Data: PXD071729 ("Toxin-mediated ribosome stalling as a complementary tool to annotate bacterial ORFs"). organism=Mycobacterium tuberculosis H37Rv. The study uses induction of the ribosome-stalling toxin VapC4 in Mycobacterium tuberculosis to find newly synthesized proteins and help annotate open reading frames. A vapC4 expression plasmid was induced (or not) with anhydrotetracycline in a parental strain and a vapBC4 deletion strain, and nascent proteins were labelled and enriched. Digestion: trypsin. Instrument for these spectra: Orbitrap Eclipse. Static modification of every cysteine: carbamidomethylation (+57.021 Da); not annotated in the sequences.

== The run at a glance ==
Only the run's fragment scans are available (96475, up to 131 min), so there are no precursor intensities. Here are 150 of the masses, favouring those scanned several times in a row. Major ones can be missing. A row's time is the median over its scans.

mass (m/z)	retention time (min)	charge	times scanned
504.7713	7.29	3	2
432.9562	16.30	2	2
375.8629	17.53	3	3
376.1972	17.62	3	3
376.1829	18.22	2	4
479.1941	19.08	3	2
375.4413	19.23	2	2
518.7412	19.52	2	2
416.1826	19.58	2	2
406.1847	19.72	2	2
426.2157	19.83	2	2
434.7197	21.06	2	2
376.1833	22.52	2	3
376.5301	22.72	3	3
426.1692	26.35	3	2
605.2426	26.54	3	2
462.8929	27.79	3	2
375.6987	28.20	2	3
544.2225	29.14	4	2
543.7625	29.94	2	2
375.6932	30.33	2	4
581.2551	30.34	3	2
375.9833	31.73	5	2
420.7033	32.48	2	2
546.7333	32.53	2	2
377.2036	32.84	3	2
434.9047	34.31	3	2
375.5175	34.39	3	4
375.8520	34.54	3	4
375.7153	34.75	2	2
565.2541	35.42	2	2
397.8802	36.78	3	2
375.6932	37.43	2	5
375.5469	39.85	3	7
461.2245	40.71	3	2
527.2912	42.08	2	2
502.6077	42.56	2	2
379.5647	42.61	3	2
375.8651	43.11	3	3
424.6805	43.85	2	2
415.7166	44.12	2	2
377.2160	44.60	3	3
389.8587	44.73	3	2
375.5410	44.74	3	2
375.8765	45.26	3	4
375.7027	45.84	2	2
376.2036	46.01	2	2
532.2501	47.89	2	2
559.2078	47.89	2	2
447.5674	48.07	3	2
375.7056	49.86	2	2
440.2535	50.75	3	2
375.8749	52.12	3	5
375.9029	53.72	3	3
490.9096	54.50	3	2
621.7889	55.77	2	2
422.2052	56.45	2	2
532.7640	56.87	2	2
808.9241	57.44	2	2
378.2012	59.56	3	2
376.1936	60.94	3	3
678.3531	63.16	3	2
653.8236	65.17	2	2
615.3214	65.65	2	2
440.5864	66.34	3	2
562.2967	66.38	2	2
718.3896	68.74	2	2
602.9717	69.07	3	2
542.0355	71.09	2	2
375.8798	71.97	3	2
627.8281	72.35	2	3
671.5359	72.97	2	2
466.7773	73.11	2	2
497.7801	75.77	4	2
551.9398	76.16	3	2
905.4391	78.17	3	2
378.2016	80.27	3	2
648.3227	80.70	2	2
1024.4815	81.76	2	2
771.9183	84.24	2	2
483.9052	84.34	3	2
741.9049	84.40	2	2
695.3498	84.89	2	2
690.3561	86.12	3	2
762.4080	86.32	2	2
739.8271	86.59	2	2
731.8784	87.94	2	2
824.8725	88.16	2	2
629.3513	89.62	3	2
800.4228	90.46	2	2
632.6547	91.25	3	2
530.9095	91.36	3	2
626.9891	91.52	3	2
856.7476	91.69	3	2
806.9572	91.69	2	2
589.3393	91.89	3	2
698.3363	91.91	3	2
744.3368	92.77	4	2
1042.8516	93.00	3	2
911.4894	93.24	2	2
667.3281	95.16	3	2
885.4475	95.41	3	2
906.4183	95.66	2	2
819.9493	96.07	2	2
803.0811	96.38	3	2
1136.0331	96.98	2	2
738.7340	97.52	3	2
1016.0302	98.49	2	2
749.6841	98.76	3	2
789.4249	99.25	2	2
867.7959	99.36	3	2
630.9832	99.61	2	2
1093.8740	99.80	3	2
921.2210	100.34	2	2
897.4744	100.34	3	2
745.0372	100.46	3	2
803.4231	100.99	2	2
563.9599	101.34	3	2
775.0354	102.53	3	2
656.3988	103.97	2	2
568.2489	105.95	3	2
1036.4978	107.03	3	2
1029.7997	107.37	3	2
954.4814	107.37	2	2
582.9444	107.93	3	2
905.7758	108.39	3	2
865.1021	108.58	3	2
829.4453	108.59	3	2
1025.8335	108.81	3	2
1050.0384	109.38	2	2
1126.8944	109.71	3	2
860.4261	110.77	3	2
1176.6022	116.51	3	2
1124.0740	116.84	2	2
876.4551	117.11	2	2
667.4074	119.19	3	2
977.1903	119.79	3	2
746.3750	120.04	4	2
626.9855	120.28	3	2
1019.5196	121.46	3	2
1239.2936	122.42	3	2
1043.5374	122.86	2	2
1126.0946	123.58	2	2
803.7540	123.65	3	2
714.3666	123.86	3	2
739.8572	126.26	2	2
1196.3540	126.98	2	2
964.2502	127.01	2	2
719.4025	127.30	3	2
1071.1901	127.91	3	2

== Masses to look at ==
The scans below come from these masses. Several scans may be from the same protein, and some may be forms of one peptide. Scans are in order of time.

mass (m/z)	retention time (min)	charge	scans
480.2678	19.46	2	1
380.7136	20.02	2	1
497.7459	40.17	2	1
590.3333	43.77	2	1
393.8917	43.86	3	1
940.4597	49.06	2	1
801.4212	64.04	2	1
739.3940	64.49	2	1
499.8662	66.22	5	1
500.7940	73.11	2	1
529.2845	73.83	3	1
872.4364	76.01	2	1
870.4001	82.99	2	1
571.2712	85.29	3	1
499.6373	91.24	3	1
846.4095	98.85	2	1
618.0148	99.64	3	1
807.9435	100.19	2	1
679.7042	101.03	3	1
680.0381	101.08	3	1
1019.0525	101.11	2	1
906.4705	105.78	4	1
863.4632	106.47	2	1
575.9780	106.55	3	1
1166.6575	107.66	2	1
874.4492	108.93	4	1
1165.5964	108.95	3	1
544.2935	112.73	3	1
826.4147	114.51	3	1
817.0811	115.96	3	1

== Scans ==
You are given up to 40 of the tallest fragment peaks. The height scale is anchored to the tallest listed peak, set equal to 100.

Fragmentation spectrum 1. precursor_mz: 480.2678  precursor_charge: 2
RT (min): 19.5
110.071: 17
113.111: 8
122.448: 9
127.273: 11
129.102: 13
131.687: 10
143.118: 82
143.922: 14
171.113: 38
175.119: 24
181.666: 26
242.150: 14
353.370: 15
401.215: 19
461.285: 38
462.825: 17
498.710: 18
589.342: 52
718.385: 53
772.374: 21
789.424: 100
Peak labels: 789.424 [y_7], 143.118 [a_2], 718.385 [y_6], 589.342 [y_5], 461.285 [y_4], 171.113 [b_2], 175.119 [y_1], 242.150 [b_3]
Call: GLAEQTGKR - near certain
Source protein: GDSL-like esterase Rv1075c (Rv1075c, O53423)

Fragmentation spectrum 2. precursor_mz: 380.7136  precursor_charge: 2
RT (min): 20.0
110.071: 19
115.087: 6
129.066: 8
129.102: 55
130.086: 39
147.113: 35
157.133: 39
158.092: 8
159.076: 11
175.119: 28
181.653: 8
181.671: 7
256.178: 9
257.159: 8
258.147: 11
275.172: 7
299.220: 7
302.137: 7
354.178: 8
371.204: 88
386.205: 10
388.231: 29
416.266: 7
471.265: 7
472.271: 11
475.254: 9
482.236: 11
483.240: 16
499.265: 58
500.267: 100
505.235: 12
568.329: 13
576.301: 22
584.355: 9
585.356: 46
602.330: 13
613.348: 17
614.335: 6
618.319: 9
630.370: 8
Peak labels: 129.102 [y_1-H2O], 157.133 [a_2], 130.086 [y_1-NH3], 147.113 [y_1], 576.301 [y_5], 258.147 [y_2-NH3], 386.205 [y_3-H2O], 475.254 [y_4], 257.159 [y_2-H2O], 302.137 [int TAE], 275.172 [y_2]
Call: ALTAEQK - near certain
Source protein: Small ribosomal subunit protein uS15 (rpsO, P9WH55)

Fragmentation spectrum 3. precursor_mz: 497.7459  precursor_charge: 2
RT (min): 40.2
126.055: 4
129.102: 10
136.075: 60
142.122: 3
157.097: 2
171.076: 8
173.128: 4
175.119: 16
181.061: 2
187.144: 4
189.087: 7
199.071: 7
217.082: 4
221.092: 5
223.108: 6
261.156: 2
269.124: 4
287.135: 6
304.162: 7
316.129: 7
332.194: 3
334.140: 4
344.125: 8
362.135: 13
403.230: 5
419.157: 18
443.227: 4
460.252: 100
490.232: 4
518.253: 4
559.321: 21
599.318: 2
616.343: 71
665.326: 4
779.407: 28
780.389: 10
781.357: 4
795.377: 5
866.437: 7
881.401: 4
Peak labels: 129.102 [y_1-H2O], 665.326 [y_6], 187.144 [a_2], 881.401 [y_8], 518.253 [y_5], 443.227 [y_4-H2O], 332.194 [y_3], 261.156 [y_2]
Call: LTDFGEANK - very likely
Source protein: Polyketide synthase-like Pks10 (pks10, P9WPF5)
Further peaks fit a co-eluting peptide: ESYGVGVER, 2+, precursor 498.24. Ions: 175.119 [y_1], 217.082 [b_2], 304.162 [y_2], 403.230 [y_3], 460.252 [y_4], 559.321 [y_5], 616.343 [y_6], 779.407 [y_7], 866.437 [y_8]

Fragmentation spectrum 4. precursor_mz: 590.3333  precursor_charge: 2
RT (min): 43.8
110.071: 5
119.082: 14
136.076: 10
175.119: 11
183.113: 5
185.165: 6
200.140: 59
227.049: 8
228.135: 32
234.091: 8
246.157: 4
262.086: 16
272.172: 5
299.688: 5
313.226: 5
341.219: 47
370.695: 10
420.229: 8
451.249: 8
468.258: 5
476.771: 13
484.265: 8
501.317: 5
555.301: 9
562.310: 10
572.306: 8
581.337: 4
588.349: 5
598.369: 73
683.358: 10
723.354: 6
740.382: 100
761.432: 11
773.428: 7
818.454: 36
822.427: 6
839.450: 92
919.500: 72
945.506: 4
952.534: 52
Peak labels: 740.382 [y_7], 839.450 [y_8], 200.140 [a_2], 952.534 [y_9], 341.219 [b_3], 228.135 [b_2], 476.771 [y_9^2+], 175.119 [y_1], 683.358 [y_6], 370.695 [y_7^2+], 555.301 [y_5], 484.265 [y_4], 420.229 [y_8^2+], 822.427 [y_8-NH3], 723.354 [y_7-NH3], 468.258 [y_9-NH3^2+], 110.071 [immonium H], 313.226 [a_3], 246.157 [y_2]
Call: NLLVGQATHAR - near certain
Source protein: GDSL-like esterase Rv1075c (Rv1075c, O53423)
Further peaks fit a co-eluting peptide: TCTGYPVVQR, 2+, precursor 590.79. Ions: 262.086 [b_2], 501.317 [y_4], 598.369 [y_5], 761.432 [y_6], 818.454 [y_7], 919.500 [y_8]

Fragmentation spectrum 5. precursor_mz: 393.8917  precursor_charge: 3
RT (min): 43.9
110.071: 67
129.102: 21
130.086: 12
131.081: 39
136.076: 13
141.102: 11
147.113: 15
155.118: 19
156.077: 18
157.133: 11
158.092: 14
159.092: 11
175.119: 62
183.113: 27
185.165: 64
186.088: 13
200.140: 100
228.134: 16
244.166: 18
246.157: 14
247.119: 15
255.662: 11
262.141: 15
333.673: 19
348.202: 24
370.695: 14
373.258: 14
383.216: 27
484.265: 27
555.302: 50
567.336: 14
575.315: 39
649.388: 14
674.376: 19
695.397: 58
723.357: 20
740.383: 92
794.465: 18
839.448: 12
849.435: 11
The same neutral mass as scan 4, in a different charge state and at about the same time. Recurring here: scan 4's b_2, y_1, y_2, y_4, y_5, y_7, y_7^2+ and y_8.
Peak labels: 200.140 [a_2], 740.383 [y_7], 110.071 [immonium H], 175.119 [y_1], 555.302 [y_5], 383.216 [y_3], 484.265 [y_4], 723.357 [y_7-NH3], 333.673 [y_6-NH3^2+], 228.134 [b_2], 158.092 [y_1-NH3], 370.695 [y_7^2+], 246.157 [y_2], 186.088 [int GQ], 839.448 [y_8]
Call: NLLVGQATHAR - near certain
Source protein: GDSL-like esterase Rv1075c (Rv1075c, O53423)

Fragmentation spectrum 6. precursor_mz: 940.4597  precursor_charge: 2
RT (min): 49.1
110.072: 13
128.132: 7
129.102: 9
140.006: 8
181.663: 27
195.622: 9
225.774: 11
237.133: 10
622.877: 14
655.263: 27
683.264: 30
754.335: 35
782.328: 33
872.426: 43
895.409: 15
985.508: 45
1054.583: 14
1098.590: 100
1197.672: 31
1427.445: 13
Peak labels: 1098.590 [y_10], 985.508 [y_9], 872.426 [y_8], 754.335 [a_7], 782.328 [b_7], 1197.672 [y_11], 683.264 [b_6], 655.263 [a_6], 895.409 [b_8], 110.072 [immonium H], 129.102 [a_2]
Call: GVNCDHVLISETAHTAR - very likely
Source protein: Adenosine kinase (adoK, P9WID5)

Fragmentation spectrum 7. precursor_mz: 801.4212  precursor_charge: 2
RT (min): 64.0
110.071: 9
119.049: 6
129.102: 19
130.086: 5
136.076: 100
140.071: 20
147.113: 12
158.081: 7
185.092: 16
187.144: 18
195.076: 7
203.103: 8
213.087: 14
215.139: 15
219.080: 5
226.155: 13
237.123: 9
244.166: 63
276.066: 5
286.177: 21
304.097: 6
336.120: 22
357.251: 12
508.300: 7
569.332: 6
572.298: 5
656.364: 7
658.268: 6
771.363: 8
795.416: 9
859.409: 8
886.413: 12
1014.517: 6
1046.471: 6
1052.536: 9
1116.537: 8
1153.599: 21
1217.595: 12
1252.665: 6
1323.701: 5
Peak labels: 286.177 [b_3], 1153.599 [y_11-CH4SO], 187.144 [a_2], 215.139 [b_2], 1217.595 [y_11], 110.071 [immonium H], 795.416 [y_7-CH4SO], 859.409 [y_7], 1116.537 [y_10], 508.300 [y_4-CH4SO], 1252.665 [y_12-CH4SO], 572.298 [y_4], 1323.701 [y_13-CH4SO]
Call: TIAVTGSIATDHLM[Oxidation]R - very likely
Source protein: Adenosine kinase (adoK, P9WID5)

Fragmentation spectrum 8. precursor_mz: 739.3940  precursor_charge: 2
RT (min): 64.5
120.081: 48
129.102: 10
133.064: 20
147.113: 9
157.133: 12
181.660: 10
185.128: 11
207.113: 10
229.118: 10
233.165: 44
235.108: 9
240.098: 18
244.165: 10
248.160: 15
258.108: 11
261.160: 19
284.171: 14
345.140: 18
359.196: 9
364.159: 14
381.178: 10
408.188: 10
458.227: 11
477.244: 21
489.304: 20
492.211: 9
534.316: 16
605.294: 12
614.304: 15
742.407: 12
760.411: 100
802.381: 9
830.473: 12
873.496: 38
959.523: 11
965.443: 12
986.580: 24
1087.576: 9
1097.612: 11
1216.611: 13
Peak labels: 760.411 [y_6], 120.081 [immonium F], 873.496 [y_7], 986.580 [y_8], 477.244 [int LPEH], 240.098 [int EQ-H2O], 345.140 [int SEQ], 534.316 [y_4], 614.304 [int PEHLH], 284.171 [y_2], 605.294 [b_5], 742.407 [y_6-H2O], 1097.612 [y_9-NH3], 258.108 [int EQ], 458.227 [int SEQL], 207.113 [a_2], 129.102 [y_1-H2O], 147.113 [y_1], 492.211 [b_4], 235.108 [b_2]
Call: FSEQLLPEHLHK - near certain
Source protein: Adenosine kinase (adoK, P9WID5)

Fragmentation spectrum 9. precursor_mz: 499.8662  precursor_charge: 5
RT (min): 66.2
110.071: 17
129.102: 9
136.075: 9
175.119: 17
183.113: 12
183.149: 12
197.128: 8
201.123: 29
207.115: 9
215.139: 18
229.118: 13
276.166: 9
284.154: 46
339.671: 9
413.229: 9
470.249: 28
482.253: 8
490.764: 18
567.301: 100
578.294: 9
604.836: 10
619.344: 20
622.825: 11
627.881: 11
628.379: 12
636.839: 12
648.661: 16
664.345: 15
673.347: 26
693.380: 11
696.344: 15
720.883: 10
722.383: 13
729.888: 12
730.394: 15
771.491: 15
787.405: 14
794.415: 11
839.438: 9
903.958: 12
Peak labels: 567.301 [y_5], 284.154 [y_5^2+], 201.123 [a_2], 470.249 [y_4], 215.139 [int TL], 175.119 [y_1], 110.071 [immonium H], 648.661 [y_18^3+], 696.344 [y_6], 229.118 [b_2], 903.958 [y_17^2+], 339.671 [y_6-H2O^2+], 578.294 [int PIHET], 413.229 [y_3], 276.166 [y_2], 207.115 [y_3^2+], 839.438 [y_16^2+], 197.128 [int TL-H2O], 482.253 [y_9-H2O^2+]
Call: LDIPIHETPSRPGTATLEPGHTR - very likely
Source protein: GDSL-like esterase Rv1075c (Rv1075c, O53423)

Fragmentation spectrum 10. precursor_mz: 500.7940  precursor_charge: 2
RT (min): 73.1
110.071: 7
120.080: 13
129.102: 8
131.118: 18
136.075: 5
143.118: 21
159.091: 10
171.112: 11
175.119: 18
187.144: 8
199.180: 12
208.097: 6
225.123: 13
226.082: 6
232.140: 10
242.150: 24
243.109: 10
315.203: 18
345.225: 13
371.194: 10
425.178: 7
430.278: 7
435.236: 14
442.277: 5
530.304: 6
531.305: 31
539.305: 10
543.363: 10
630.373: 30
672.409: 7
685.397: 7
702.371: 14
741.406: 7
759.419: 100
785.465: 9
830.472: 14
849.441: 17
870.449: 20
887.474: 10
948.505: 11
Peak labels: 242.150 [b_3], 143.118 [a_2], 175.119 [y_1], 830.472 [y_8], 171.112 [b_2], 543.363 [y_5], 672.409 [y_6], 430.278 [y_4]
Call: GLASEIALAR - near certain
Source protein: HNH nuclease domain-containing protein (Rv3074, I6XG38)
Further peaks fit a co-eluting peptide: LQEVWLGR, 2+, precursor 500.78. Ions: 232.140 [y_2], 345.225 [y_3], 371.194 [b_3], 531.305 [y_4], 630.373 [y_5], 759.419 [y_6], 887.474 [y_7]

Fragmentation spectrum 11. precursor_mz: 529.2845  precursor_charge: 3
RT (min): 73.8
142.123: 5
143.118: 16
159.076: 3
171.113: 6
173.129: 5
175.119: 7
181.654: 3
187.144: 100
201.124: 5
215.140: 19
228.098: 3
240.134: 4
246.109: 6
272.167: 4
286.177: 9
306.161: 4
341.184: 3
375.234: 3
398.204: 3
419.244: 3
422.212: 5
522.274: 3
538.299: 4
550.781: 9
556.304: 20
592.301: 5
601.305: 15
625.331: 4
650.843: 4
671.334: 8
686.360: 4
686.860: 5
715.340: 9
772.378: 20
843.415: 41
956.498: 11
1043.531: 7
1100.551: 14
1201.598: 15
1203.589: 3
Relative to scan 7, this peptide measures about 16.00 Da lighter. The peaks in common include scan 7's b_2 and b_3. Shifted by that mass: that scan's y_4 to 556.304, y_7 to 843.415, y_10 to 1100.551, y_11 to 1201.598.
Peak labels: 187.144 [a_2], 843.415 [y_7], 556.304 [y_4], 772.378 [y_6], 215.140 [b_2], 143.118 [int AV-CO], 1201.598 [y_11], 601.305 [y_11^2+], 1100.551 [y_10], 956.498 [y_8], 550.781 [y_10^2+], 286.177 [b_3], 671.334 [y_5], 1043.531 [y_9], 175.119 [y_1], 246.109 [int TGS], 171.113 [int AV], 201.124 [int VT], 422.212 [y_7^2+], 686.860 [y_13^2+ iso1], 592.301 [y_11-H2O^2+], 173.129 [int VT-CO], 650.843 [y_12^2+], 686.360 [y_13^2+], 306.161 [y_2], 228.098 [int TGS-H2O], 522.274 [y_9^2+], 419.244 [y_3], 159.076 [int TG]
Call: TIAVTGSIATDHLMR - near certain
Source protein: Adenosine kinase (adoK, P9WID5)

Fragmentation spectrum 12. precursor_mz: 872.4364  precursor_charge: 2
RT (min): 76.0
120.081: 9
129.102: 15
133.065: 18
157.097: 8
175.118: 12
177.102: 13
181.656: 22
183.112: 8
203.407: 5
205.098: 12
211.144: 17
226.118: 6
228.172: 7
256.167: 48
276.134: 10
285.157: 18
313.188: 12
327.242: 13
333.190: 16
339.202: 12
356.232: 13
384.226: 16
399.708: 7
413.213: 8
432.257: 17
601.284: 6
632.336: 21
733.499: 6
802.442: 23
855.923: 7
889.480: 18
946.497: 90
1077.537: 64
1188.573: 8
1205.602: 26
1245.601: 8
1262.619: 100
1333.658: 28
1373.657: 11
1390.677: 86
Peak labels: none
Call: unassigned
Part of the spectrum fits: VGVVGAGQMGSGIAEVSAR, 2+, precursor 872.95. Ions: 157.097 [b_2], 175.118 [y_1], 256.167 [b_3], 333.190 [y_3], 432.257 [y_4], 632.336 [y_6], 802.442 [y_8], 889.480 [y_9], 946.497 [y_10], 1077.537 [y_11], 1205.602 [y_12], 1262.619 [y_13], 1333.658 [y_14], 1390.677 [y_15]

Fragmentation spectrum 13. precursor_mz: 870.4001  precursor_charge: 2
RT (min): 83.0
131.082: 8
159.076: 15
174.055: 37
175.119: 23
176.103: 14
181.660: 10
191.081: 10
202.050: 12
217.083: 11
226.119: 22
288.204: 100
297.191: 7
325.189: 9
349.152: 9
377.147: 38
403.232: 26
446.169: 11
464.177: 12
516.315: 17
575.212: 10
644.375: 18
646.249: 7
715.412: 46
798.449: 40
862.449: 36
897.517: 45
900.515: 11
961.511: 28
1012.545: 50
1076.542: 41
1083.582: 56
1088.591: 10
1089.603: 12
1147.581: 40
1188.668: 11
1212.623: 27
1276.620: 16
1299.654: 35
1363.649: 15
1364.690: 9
Peak labels: 288.204 [y_2], 1083.582 [y_10-CH4SO], 1012.545 [y_9-CH4SO], 715.412 [y_6], 897.517 [y_8-CH4SO], 1076.542 [y_9], 798.449 [y_7-CH4SO], 1147.581 [y_10], 377.147 [b_3], 862.449 [y_7], 1299.654 [y_12-CH4SO], 961.511 [y_8], 1212.623 [y_11-CH4SO], 403.232 [y_3], 175.119 [y_1], 644.375 [y_5], 516.315 [y_4], 1276.620 [y_11], 1363.649 [y_12], 159.076 [b_2], 464.177 [b_4], 446.169 [b_4-H2O], 217.083 [int SE], 575.212 [b_5-H2O], 349.152 [a_3], 131.082 [a_2], 646.249 [b_6-H2O]
Call: TGW[Dioxidation]SEADVM[Oxidation]AQIDLR - very likely
Source protein: Adenosine kinase (adoK, P9WID5)

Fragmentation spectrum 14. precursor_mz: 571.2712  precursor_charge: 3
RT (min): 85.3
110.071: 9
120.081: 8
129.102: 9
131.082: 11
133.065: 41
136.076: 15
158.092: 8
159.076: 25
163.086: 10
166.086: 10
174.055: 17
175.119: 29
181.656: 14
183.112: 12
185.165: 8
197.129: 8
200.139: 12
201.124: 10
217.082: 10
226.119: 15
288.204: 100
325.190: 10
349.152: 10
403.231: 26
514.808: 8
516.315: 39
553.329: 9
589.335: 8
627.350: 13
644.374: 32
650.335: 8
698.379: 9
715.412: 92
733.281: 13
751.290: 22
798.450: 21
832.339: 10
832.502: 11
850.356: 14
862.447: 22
Against scan 13, the neutral mass is about 27.99 Da lighter. Recurring here: scan 13's b_2, y_1, y_2, y_3, y_4, y_5, y_6 and y_7. Moved by the same mass: that scan's b_3 to 349.152.
Peak labels: 288.204 [y_2], 715.412 [y_6], 516.315 [y_4], 644.374 [y_5], 175.119 [y_1], 403.231 [y_3], 159.076 [b_2], 862.447 [y_7], 751.290 [b_7], 798.450 [y_7-CH4SO], 850.356 [b_8], 627.350 [y_5-NH3], 733.281 [b_7-H2O], 131.082 [a_2], 217.082 [int SE], 349.152 [b_3], 698.379 [y_6-NH3], 158.092 [y_1-NH3]
Call: TGW[Trp->Kynurenin]SEADVM[Oxidation]AQIDLR - very likely
Source protein: Adenosine kinase (adoK, P9WID5)

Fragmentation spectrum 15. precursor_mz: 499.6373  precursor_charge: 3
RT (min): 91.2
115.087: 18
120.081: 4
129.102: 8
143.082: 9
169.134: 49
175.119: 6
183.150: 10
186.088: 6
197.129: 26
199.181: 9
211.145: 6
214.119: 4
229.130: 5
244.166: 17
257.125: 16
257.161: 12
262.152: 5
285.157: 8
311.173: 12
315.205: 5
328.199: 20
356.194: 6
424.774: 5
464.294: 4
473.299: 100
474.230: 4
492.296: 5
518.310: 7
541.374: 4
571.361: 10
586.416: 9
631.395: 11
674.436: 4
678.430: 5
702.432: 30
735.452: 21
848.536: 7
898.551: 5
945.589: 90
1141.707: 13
Peak labels: 473.299 [y_9^2+], 945.589 [y_9], 169.134 [int VP-CO], 197.129 [int VP], 735.452 [y_7], 328.199 [a_5], 115.087 [a_2], 244.166 [y_2], 257.125 [b_4], 1141.707 [y_11], 311.173 [int GGVP], 631.395 [int PLGHLL], 571.361 [y_11^2+], 183.150 [int PL-CO], 143.082 [b_2], 285.157 [int AGGV], 129.102 [y_1-H2O], 848.536 [y_8], 518.310 [int PLGHL], 186.088 [int AGG], 356.194 [b_5], 211.145 [int PL], 424.774 [y_8^2+], 229.130 [a_4], 315.205 [y_3], 678.430 [y_6], 214.119 [int GGV], 541.374 [y_5]
Call: AAGGVPVPLGHLLAPK - near certain
Source protein: GDSL-like esterase Rv1075c (Rv1075c, O53423)

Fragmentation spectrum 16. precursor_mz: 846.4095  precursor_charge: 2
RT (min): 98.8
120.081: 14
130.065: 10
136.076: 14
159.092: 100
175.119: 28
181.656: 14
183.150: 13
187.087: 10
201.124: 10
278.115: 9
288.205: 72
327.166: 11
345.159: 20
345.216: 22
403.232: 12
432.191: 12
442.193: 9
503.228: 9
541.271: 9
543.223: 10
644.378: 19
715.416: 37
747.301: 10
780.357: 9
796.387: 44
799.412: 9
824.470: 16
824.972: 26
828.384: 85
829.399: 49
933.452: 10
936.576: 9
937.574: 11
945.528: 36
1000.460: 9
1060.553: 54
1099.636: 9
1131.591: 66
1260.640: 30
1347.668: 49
Against scan 14, the neutral mass is about 19.99 Da lighter. Shared peaks include scan 14's y_1, y_2, y_3, y_5 and y_6.
Peak labels: 159.092 [immonium W], 288.205 [y_2], 1131.591 [y_10], 1060.553 [y_9], 1347.668 [y_12], 715.416 [y_6], 945.528 [y_8], 1260.640 [y_11], 175.119 [y_1], 345.159 [b_3], 644.378 [y_5], 432.191 [b_4], 403.232 [y_3], 543.223 [b_5-H2O], 747.301 [b_7]
Call: TGWSEADVMAQIDLR - near certain
Source protein: Adenosine kinase (adoK, P9WID5)

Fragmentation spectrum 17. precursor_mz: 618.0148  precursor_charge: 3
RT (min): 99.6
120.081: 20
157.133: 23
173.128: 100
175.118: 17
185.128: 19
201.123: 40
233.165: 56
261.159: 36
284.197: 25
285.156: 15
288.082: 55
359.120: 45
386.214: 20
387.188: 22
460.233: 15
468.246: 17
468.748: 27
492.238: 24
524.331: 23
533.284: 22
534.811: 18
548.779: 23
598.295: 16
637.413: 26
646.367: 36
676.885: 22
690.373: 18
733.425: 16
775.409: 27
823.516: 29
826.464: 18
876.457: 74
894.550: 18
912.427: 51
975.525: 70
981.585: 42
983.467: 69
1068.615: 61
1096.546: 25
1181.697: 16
Peak labels: 173.128 [a_2], 1068.615 [y_10], 981.585 [y_9], 201.123 [b_2], 823.516 [y_7], 637.413 [y_5], 524.331 [y_4], 387.188 [b_4], 676.885 [y_13^2+], 826.464 [y_16^2+], 894.550 [y_8], 534.811 [y_10^2+], 175.118 [y_1], 733.425 [y_14^2+], 1181.697 [y_11], 285.156 [int IGN]
Call: SLGEIGNLSSASVLHVLR - near certain
Source protein: Polyketide synthase-like Pks10 (pks10, P9WPF5)
Further peaks fit a co-eluting peptide: FIVTEIFPGGR, 2+, precursor 618.34. Ions: 261.159 [b_2], 386.214 [y_4], 533.284 [y_5], 646.367 [y_6], 775.409 [y_7], 876.457 [y_8], 975.525 [y_9]

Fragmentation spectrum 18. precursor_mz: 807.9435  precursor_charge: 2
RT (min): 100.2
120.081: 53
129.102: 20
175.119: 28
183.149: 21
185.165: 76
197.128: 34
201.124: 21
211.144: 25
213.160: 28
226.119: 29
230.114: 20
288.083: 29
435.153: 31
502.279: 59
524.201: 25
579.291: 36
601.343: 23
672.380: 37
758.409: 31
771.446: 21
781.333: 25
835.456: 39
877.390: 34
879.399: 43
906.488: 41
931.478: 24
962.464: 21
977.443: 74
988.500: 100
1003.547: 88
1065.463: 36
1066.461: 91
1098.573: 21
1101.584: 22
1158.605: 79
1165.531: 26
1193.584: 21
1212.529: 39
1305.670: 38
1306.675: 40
Peak labels: 988.500 [y_11], 1158.605 [y_13], 120.081 [immonium F], 1306.675 [y_14 iso1], 1305.670 [y_14], 672.380 [y_8], 197.128 [b_2], 758.409 [y_16^2+], 175.119 [y_1], 931.478 [y_10], 601.343 [y_7], 1101.584 [y_12], 771.446 [y_9]
Call: VPLFGLGCVAGAAGVAR - near certain
Source protein: Polyketide synthase-like Pks10 (pks10, P9WPF5)

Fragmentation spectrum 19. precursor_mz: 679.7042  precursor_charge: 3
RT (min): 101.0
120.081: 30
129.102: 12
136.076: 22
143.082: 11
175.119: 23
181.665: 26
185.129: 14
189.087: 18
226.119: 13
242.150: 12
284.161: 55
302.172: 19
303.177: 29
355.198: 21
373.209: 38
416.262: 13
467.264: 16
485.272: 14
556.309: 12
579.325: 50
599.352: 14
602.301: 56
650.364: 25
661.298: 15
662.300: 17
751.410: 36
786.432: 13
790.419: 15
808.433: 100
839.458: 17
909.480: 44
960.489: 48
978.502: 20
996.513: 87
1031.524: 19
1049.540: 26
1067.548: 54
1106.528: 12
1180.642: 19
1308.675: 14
Peak labels: 808.433 [y_8], 996.513 [y_10], 284.161 [b_3-H2O], 1067.548 [y_11], 579.325 [y_5], 909.480 [y_9], 373.209 [b_4], 751.410 [y_7], 303.177 [y_3], 1049.540 [y_11-H2O], 650.364 [y_6], 175.119 [y_1], 136.076 [immonium Y], 355.198 [b_4-H2O], 978.502 [y_10-H2O], 1180.642 [y_12], 302.172 [b_3], 189.087 [b_2], 839.458 [b_10-H2O], 790.419 [y_8-H2O], 185.129 [int IA], 416.262 [y_4], 786.432 [b_9], 242.150 [int GAL]
Call: STIALATAGALASTGTAYLGAR - near certain
Source protein: GDSL-like esterase Rv1075c (Rv1075c, O53423)

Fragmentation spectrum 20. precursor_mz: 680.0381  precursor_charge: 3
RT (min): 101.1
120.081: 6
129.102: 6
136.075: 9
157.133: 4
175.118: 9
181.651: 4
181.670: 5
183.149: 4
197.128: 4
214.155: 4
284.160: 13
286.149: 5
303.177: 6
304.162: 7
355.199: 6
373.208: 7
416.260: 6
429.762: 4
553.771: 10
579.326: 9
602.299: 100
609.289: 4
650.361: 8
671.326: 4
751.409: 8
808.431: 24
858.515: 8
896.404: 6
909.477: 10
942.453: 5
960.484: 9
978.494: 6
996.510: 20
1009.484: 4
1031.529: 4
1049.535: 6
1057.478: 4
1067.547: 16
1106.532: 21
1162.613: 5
Peak labels: 808.431 [y_8], 996.510 [y_10], 1067.547 [y_11], 284.160 [b_3-H2O], 909.477 [y_9], 175.118 [y_1], 136.075 [immonium Y], 579.326 [y_5], 650.361 [y_6], 751.409 [y_7], 373.208 [b_4], 1049.535 [y_11-H2O], 978.494 [y_10-H2O], 303.177 [y_3], 355.199 [b_4-H2O], 416.260 [y_4], 1162.613 [y_12-H2O], 286.149 [y_3-NH3]
Call: STIALATAGALASTGTAYLGAR at M+1 - near certain
Source protein: GDSL-like esterase Rv1075c (Rv1075c, O53423)

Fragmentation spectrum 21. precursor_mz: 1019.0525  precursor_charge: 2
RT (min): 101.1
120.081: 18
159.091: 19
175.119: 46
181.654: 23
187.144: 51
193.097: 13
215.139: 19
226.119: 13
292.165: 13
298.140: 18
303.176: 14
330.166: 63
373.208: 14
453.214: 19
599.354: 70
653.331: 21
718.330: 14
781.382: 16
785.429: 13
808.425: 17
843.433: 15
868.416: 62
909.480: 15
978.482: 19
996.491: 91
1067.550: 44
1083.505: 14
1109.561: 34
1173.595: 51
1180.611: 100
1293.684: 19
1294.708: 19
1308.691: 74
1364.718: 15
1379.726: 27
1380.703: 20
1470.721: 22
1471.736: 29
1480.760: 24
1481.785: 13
Same neutral mass as scan 19, at another charge and at about the same time. The peaks in common include scan 19's b_4, y_1, y_3, y_8, y_9 and y_11.
Peak labels: 1308.691 [y_14], 175.119 [y_1], 1067.550 [y_11], 1379.726 [y_15], 1480.760 [y_16], 808.425 [y_8], 909.480 [y_9], 373.208 [b_4], 303.176 [y_3]
Call: STIALATAGALASTGTAYLGAR - very likely
Source protein: GDSL-like esterase Rv1075c (Rv1075c, O53423)
Further peaks fit a co-eluting peptide: TLDMWATALEANKDQAIAIQSQTVYDR, 3+, precursor 1018.17. Ions: 215.139 [b_2], 330.166 [b_3], 781.382 [y_6], 868.416 [y_7], 1109.561 [y_9], 1293.684 [y_11], 1364.718 [y_12]

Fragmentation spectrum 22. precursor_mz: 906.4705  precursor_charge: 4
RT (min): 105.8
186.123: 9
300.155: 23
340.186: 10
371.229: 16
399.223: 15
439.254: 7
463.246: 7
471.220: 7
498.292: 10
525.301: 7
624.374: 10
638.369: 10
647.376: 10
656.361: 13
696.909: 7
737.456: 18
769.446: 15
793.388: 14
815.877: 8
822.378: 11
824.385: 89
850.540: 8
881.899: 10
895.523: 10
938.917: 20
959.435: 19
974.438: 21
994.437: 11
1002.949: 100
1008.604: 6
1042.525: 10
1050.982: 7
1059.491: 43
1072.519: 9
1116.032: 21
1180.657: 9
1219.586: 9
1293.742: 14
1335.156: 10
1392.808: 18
Peak labels: 1002.949 [y_17^2+], 824.385 [y_13^2+], 1059.491 [y_18^2+], 300.155 [b_3], 1116.032 [y_19^2+], 974.438 [y_16^2+], 938.917 [y_15^2+], 959.435 [y_7], 1392.808 [b_14], 371.229 [a_4], 399.223 [b_4], 769.446 [b_8], 1293.742 [b_13], 656.361 [b_7], 822.378 [y_6], 994.437 [y_17-NH3^2+], 498.292 [b_5], 647.376 [b_13^2+], 1335.156 [y_23^2+], 638.369 [b_13-H2O^2+], 881.899 [y_14^2+], 340.186 [int PEL], 1042.525 [y_28^3+], 1072.519 [y_8], 1219.586 [y_9], 186.123 [int GK], 1180.657 [b_12], 815.877 [y_13-NH3^2+], 696.909 [b_14^2+], 439.254 [int PELV], 1050.982 [y_18-NH3^2+], 463.246 [y_3], 471.220 [y_7-H2O^2+]
Call: LADVVSAIGKPELVIIGANDPEAMFLHTEECRK - near certain
Source protein: Adenosine kinase (adoK, P9WID5)

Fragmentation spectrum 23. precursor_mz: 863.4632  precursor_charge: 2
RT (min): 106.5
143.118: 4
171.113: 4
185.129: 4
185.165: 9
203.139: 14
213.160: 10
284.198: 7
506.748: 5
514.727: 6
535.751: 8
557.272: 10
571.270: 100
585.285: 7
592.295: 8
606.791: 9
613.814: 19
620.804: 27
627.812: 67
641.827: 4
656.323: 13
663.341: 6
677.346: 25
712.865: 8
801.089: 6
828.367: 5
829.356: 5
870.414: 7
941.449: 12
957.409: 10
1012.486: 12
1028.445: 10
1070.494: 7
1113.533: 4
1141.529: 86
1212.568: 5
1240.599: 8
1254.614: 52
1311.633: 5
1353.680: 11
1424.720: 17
Peak labels: 571.270 [b_12^2+], 1141.529 [b_12], 627.812 [b_13^2+], 1254.614 [b_13], 677.346 [b_14^2+], 1424.720 [b_15], 203.139 [y_2], 1012.486 [b_11], 941.449 [b_10], 1353.680 [b_14], 213.160 [int IV], 185.165 [int IV-CO], 712.865 [b_15^2+], 870.414 [b_9], 284.198 [y_3-H2O], 506.748 [b_11^2+], 171.113 [int VA], 143.118 [int VA-CO], 185.129 [b_2], 1113.533 [a_12]
Call: LAGAYGEHAAAEIVAVLA - near certain
Source protein: Adenosine kinase (adoK, P9WID5)

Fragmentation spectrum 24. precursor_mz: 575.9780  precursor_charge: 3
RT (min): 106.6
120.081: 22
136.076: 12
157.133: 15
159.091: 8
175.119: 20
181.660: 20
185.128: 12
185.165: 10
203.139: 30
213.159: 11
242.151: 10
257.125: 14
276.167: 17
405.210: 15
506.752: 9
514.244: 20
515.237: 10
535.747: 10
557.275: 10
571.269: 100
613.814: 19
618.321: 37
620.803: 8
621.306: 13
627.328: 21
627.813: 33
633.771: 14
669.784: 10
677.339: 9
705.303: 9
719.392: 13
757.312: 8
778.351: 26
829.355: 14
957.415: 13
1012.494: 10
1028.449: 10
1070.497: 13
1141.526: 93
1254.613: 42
The same neutral mass as scan 23, in a different charge state and at about the same time. Recurring here: that scan's b_11, b_11^2+, b_12, b_12^2+, b_13, b_13^2+, b_14^2+ and y_2.
Peak labels: 571.269 [b_12^2+], 1141.526 [b_12], 1254.613 [b_13], 627.813 [b_13^2+], 203.139 [y_2], 157.133 [a_2], 185.128 [b_2], 136.076 [immonium Y], 213.159 [int IV], 242.151 [b_3], 185.165 [int IV-CO], 1012.494 [b_11], 506.752 [b_11^2+], 677.339 [b_14^2+]
Call: LAGAYGEHAAAEIVAVLA - very likely
Source protein: Adenosine kinase (adoK, P9WID5)

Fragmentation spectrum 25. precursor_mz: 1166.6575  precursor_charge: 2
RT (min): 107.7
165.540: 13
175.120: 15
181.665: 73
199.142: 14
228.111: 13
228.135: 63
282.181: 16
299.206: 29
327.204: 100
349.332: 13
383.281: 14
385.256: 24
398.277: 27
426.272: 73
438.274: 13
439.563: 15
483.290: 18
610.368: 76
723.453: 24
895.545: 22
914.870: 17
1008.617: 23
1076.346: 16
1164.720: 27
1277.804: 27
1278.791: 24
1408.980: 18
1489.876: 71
Peak labels: 327.204 [b_4], 610.368 [y_5], 426.272 [b_5], 1489.876 [y_14], 228.135 [b_3], 299.206 [a_4], 1277.804 [y_12], 398.277 [a_5], 1164.720 [y_11], 385.256 [y_3], 723.453 [y_6], 1008.617 [y_9], 895.545 [y_8], 282.181 [int AIP], 175.120 [y_1]
Call: GAVVVVGTCPDLGVITAIPQPLR - near certain
Source protein: GDSL-like esterase Rv1075c (Rv1075c, O53423)

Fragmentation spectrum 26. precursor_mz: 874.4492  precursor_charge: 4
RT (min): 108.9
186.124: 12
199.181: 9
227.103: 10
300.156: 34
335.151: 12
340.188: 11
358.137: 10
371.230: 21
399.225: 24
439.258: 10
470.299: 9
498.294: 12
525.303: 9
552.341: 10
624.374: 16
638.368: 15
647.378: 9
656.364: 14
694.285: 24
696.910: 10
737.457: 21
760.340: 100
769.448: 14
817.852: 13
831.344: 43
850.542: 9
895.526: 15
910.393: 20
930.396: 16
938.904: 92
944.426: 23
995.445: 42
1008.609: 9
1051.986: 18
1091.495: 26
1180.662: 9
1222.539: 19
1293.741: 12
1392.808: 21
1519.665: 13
Compared with scan 22, the neutral mass is about 128.09 Da lighter. The peaks in common include scan 22's b_5, b_7, b_8, b_12, b_13, b_13^2+, b_14 and b_14^2+. Shifted by that mass, divided by the ion's charge: scan 22's y_6 to 694.285 (y_5 here), y_7 to 831.344 (y_6 here), y_8 to 944.426 (y_7 here), y_9 to 1091.495 (y_8 here), y_13^2+ to 760.340 (y_12^2+ here).
Peak labels: 760.340 [y_12^2+], 938.904 [y_16^2+], 831.344 [y_6], 995.445 [y_17^2+], 300.156 [b_3], 1091.495 [y_8], 694.285 [y_5], 399.225 [b_4], 944.426 [y_7], 371.230 [a_4], 1392.808 [b_14], 910.393 [y_15^2+], 1222.539 [y_9], 1051.986 [y_18^2+], 930.396 [y_16-NH3^2+], 638.368 [b_13-H2O^2+], 769.448 [b_8], 656.364 [b_7], 1519.665 [y_12], 817.852 [y_13^2+], 498.294 [b_5], 335.151 [y_2], 186.124 [int GK], 1293.741 [b_13], 340.188 [int PEL], 227.103 [int PE], 439.258 [int PELV], 696.910 [b_14^2+], 358.137 [int GAND], 552.341 [int PELVI], 1180.662 [b_12], 647.378 [b_13^2+], 470.299 [a_5]
Call: LADVVSAIGKPELVIIGANDPEAMFLHTEECR - near certain
Source protein: Adenosine kinase (adoK, P9WID5)

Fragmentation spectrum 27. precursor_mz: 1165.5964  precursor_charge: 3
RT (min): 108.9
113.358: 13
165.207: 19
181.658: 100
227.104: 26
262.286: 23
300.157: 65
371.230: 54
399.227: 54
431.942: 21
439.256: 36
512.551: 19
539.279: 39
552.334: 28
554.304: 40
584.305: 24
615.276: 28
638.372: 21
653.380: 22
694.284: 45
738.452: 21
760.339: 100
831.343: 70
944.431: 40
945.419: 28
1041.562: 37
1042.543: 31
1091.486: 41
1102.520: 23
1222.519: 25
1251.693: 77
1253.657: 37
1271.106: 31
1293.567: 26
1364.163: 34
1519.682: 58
Same neutral mass as scan 26, at another charge and at about the same time. The peaks in common include that scan's b_4, y_5, y_6, y_7, y_8, y_9, y_12 and y_12^2+.
Peak labels: 760.339 [y_12^2+], 831.343 [y_6], 300.157 [b_3], 1519.682 [y_12], 399.227 [b_4], 371.230 [a_4], 694.284 [y_5], 1091.486 [y_8], 944.431 [y_7], 439.256 [int PELV], 1271.106 [y_22^2+], 227.104 [int PE], 1293.567 [y_10], 1222.519 [y_9], 638.372 [b_13-H2O^2+]
Call: LADVVSAIGKPELVIIGANDPEAMFLHTEECR - very likely
Source protein: Adenosine kinase (adoK, P9WID5)

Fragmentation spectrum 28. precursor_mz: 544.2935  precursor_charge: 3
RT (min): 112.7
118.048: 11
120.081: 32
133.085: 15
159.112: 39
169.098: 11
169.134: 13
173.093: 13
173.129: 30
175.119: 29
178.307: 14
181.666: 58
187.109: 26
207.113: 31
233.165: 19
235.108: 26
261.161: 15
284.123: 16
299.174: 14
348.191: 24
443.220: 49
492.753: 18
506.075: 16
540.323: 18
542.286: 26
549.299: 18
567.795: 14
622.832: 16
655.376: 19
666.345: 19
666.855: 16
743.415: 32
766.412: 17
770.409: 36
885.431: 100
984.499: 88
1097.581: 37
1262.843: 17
Peak labels: 885.431 [y_7], 984.499 [y_8], 443.220 [y_3], 159.112 [a_2], 1097.581 [y_9], 770.409 [y_6], 120.081 [immonium F], 207.113 [int SF-CO], 175.119 [y_1], 235.108 [int SF], 187.109 [b_2], 542.286 [y_4], 666.345 [y_11^2+], 655.376 [y_5], 233.165 [int FL-CO], 492.753 [y_8^2+], 549.299 [y_9^2+], 766.412 [y_13^2+], 622.832 [y_10^2+], 261.161 [int FL], 169.098 [b_2-H2O]
Call: VSLSFLVDDLVMHR - near certain
Source protein: Adenosine kinase (adoK, P9WID5)

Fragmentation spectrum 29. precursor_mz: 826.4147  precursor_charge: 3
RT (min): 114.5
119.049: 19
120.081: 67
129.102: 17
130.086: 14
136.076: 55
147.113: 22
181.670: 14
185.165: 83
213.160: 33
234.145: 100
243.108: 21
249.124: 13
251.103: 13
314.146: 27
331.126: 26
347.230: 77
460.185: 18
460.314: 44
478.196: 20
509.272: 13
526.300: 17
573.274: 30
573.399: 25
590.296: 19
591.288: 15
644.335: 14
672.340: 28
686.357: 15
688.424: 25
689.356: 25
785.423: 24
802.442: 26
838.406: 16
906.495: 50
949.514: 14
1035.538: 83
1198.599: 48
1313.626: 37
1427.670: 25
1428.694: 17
Peak labels: 234.145 [y_2], 1035.538 [y_8], 185.165 [a_2], 347.230 [y_3], 120.081 [immonium F], 136.076 [immonium Y], 906.495 [y_7], 1198.599 [y_9], 460.314 [y_4], 1313.626 [y_10], 213.160 [b_2], 672.340 [b_7-NH3], 314.146 [int NGAA], 331.126 [int TND], 802.442 [b_8], 688.424 [y_6], 689.356 [b_7], 1427.670 [y_11], 573.399 [y_5], 785.423 [b_8-NH3], 147.113 [y_1], 243.108 [int NGA], 478.196 [int FTND], 526.300 [b_6], 129.102 [y_1-H2O], 591.288 [y_9-NH3^2+], 130.086 [y_1-NH3], 949.514 [b_9], 509.272 [b_6-NH3], 249.124 [int FT]
Call: LVNGAAYLFTNDYEW[Dioxidation]DLLLSK - very likely
Source protein: Adenosine kinase (adoK, P9WID5)

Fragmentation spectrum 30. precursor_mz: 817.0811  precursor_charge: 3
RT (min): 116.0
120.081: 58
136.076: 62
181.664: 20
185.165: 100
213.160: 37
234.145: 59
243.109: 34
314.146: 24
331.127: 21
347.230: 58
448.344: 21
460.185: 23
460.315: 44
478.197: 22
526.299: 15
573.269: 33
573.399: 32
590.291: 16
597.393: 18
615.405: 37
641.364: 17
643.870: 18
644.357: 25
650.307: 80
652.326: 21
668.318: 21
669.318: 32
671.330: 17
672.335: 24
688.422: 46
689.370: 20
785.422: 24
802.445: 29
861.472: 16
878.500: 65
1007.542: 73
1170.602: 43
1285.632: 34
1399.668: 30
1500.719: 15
Relative to scan 29, the neutral mass is about 28.00 Da lighter. Recurring here: scan 29's b_6, b_7, b_8, y_2, y_3, y_4, y_5 and y_6. Shifted by that mass: that scan's y_7 to 878.500, y_8 to 1007.542, y_9 to 1170.602, y_10 to 1285.632, y_11 to 1399.668.
Peak labels: 185.165 [a_2], 1007.542 [y_8], 878.500 [y_7], 136.076 [immonium Y], 234.145 [y_2], 347.230 [y_3], 120.081 [immonium F], 688.422 [y_6], 460.315 [y_4], 1170.602 [y_9], 213.160 [b_2], 243.109 [int NGA], 1285.632 [y_10], 573.399 [y_5], 1399.668 [y_11], 802.445 [b_8], 314.146 [int NGAA], 672.335 [b_7-NH3], 785.422 [b_8-NH3], 478.197 [int FTND], 331.127 [int TND], 689.370 [b_7], 861.472 [y_7-NH3], 1500.719 [y_12], 526.299 [b_6]
Call: LVNGAAYLFTNDYEW[Trp->Kynurenin]DLLLSK - very likely
Source protein: Adenosine kinase (adoK, P9WID5)

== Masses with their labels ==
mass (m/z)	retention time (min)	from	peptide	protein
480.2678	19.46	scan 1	GLAEQTGKR	Rv1075c
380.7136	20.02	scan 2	ALTAEQK	rpsO
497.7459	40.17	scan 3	LTDFGEANK	pks10
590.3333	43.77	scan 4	NLLVGQATHAR	Rv1075c
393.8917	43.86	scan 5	NLLVGQATHAR	Rv1075c
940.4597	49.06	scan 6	GVNCDHVLISETAHTAR	adoK
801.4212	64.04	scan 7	TIAVTGSIATDHLM[Oxidation]R	adoK
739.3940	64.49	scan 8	FSEQLLPEHLHK	adoK
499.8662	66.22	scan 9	LDIPIHETPSRPGTATLEPGHTR	Rv1075c
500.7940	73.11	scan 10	GLASEIALAR	HNH nuclease domain-containing protein (I6XG38)
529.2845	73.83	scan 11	TIAVTGSIATDHLMR	adoK
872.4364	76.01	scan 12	unknown	-
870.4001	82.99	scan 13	TGW[Dioxidation]SEADVM[Oxidation]AQIDLR	adoK
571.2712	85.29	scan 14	TGW[Trp->Kynurenin]SEADVM[Oxidation]AQIDLR	adoK
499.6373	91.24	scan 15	AAGGVPVPLGHLLAPK	Rv1075c
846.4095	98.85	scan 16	TGWSEADVMAQIDLR	adoK
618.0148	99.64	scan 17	SLGEIGNLSSASVLHVLR	pks10
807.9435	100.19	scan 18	VPLFGLGCVAGAAGVAR	pks10
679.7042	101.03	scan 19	STIALATAGALASTGTAYLGAR	Rv1075c
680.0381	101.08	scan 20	STIALATAGALASTGTAYLGAR at M+1	Rv1075c
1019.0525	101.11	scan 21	STIALATAGALASTGTAYLGAR	Rv1075c
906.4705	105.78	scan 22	LADVVSAIGKPELVIIGANDPEAMFLHTEECRK	adoK
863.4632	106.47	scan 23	LAGAYGEHAAAEIVAVLA	adoK
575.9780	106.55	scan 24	LAGAYGEHAAAEIVAVLA	adoK
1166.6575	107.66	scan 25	GAVVVVGTCPDLGVITAIPQPLR	Rv1075c
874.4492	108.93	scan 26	LADVVSAIGKPELVIIGANDPEAMFLHTEECR	adoK
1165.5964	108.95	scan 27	LADVVSAIGKPELVIIGANDPEAMFLHTEECR	adoK
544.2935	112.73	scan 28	VSLSFLVDDLVMHR	adoK
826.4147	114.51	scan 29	LVNGAAYLFTNDYEW[Dioxidation]DLLLSK	adoK
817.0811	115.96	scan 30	LVNGAAYLFTNDYEW[Trp->Kynurenin]DLLLSK	adoK

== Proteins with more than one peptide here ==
- Scans 1, 4, 5, 9, 15, 19, 20, 21 and 25: 6 peptides of GDSL-like esterase Rv1075c (Rv1075c, O53423). These scans cover residues 5-37, 101-109, 175-197, 217-232 and 272-294 of its 314 residues.
- Scans 3, 17 and 18: 3 peptides of Polyketide synthase-like Pks10 (pks10, P9WPF5). These scans cover residues 62-70, 131-147 and 304-321 of its 353 residues.
- Scans 6, 7, 8, 11, 13, 14, 16, 22, 23, 24, 26, 27, 28, 29 and 30: 9 peptides of Adenosine kinase (adoK, P9WID5). These scans cover residues 2-16, 21-46, 85-101, 129-161, 185-220 and 307-324 of its 324 residues.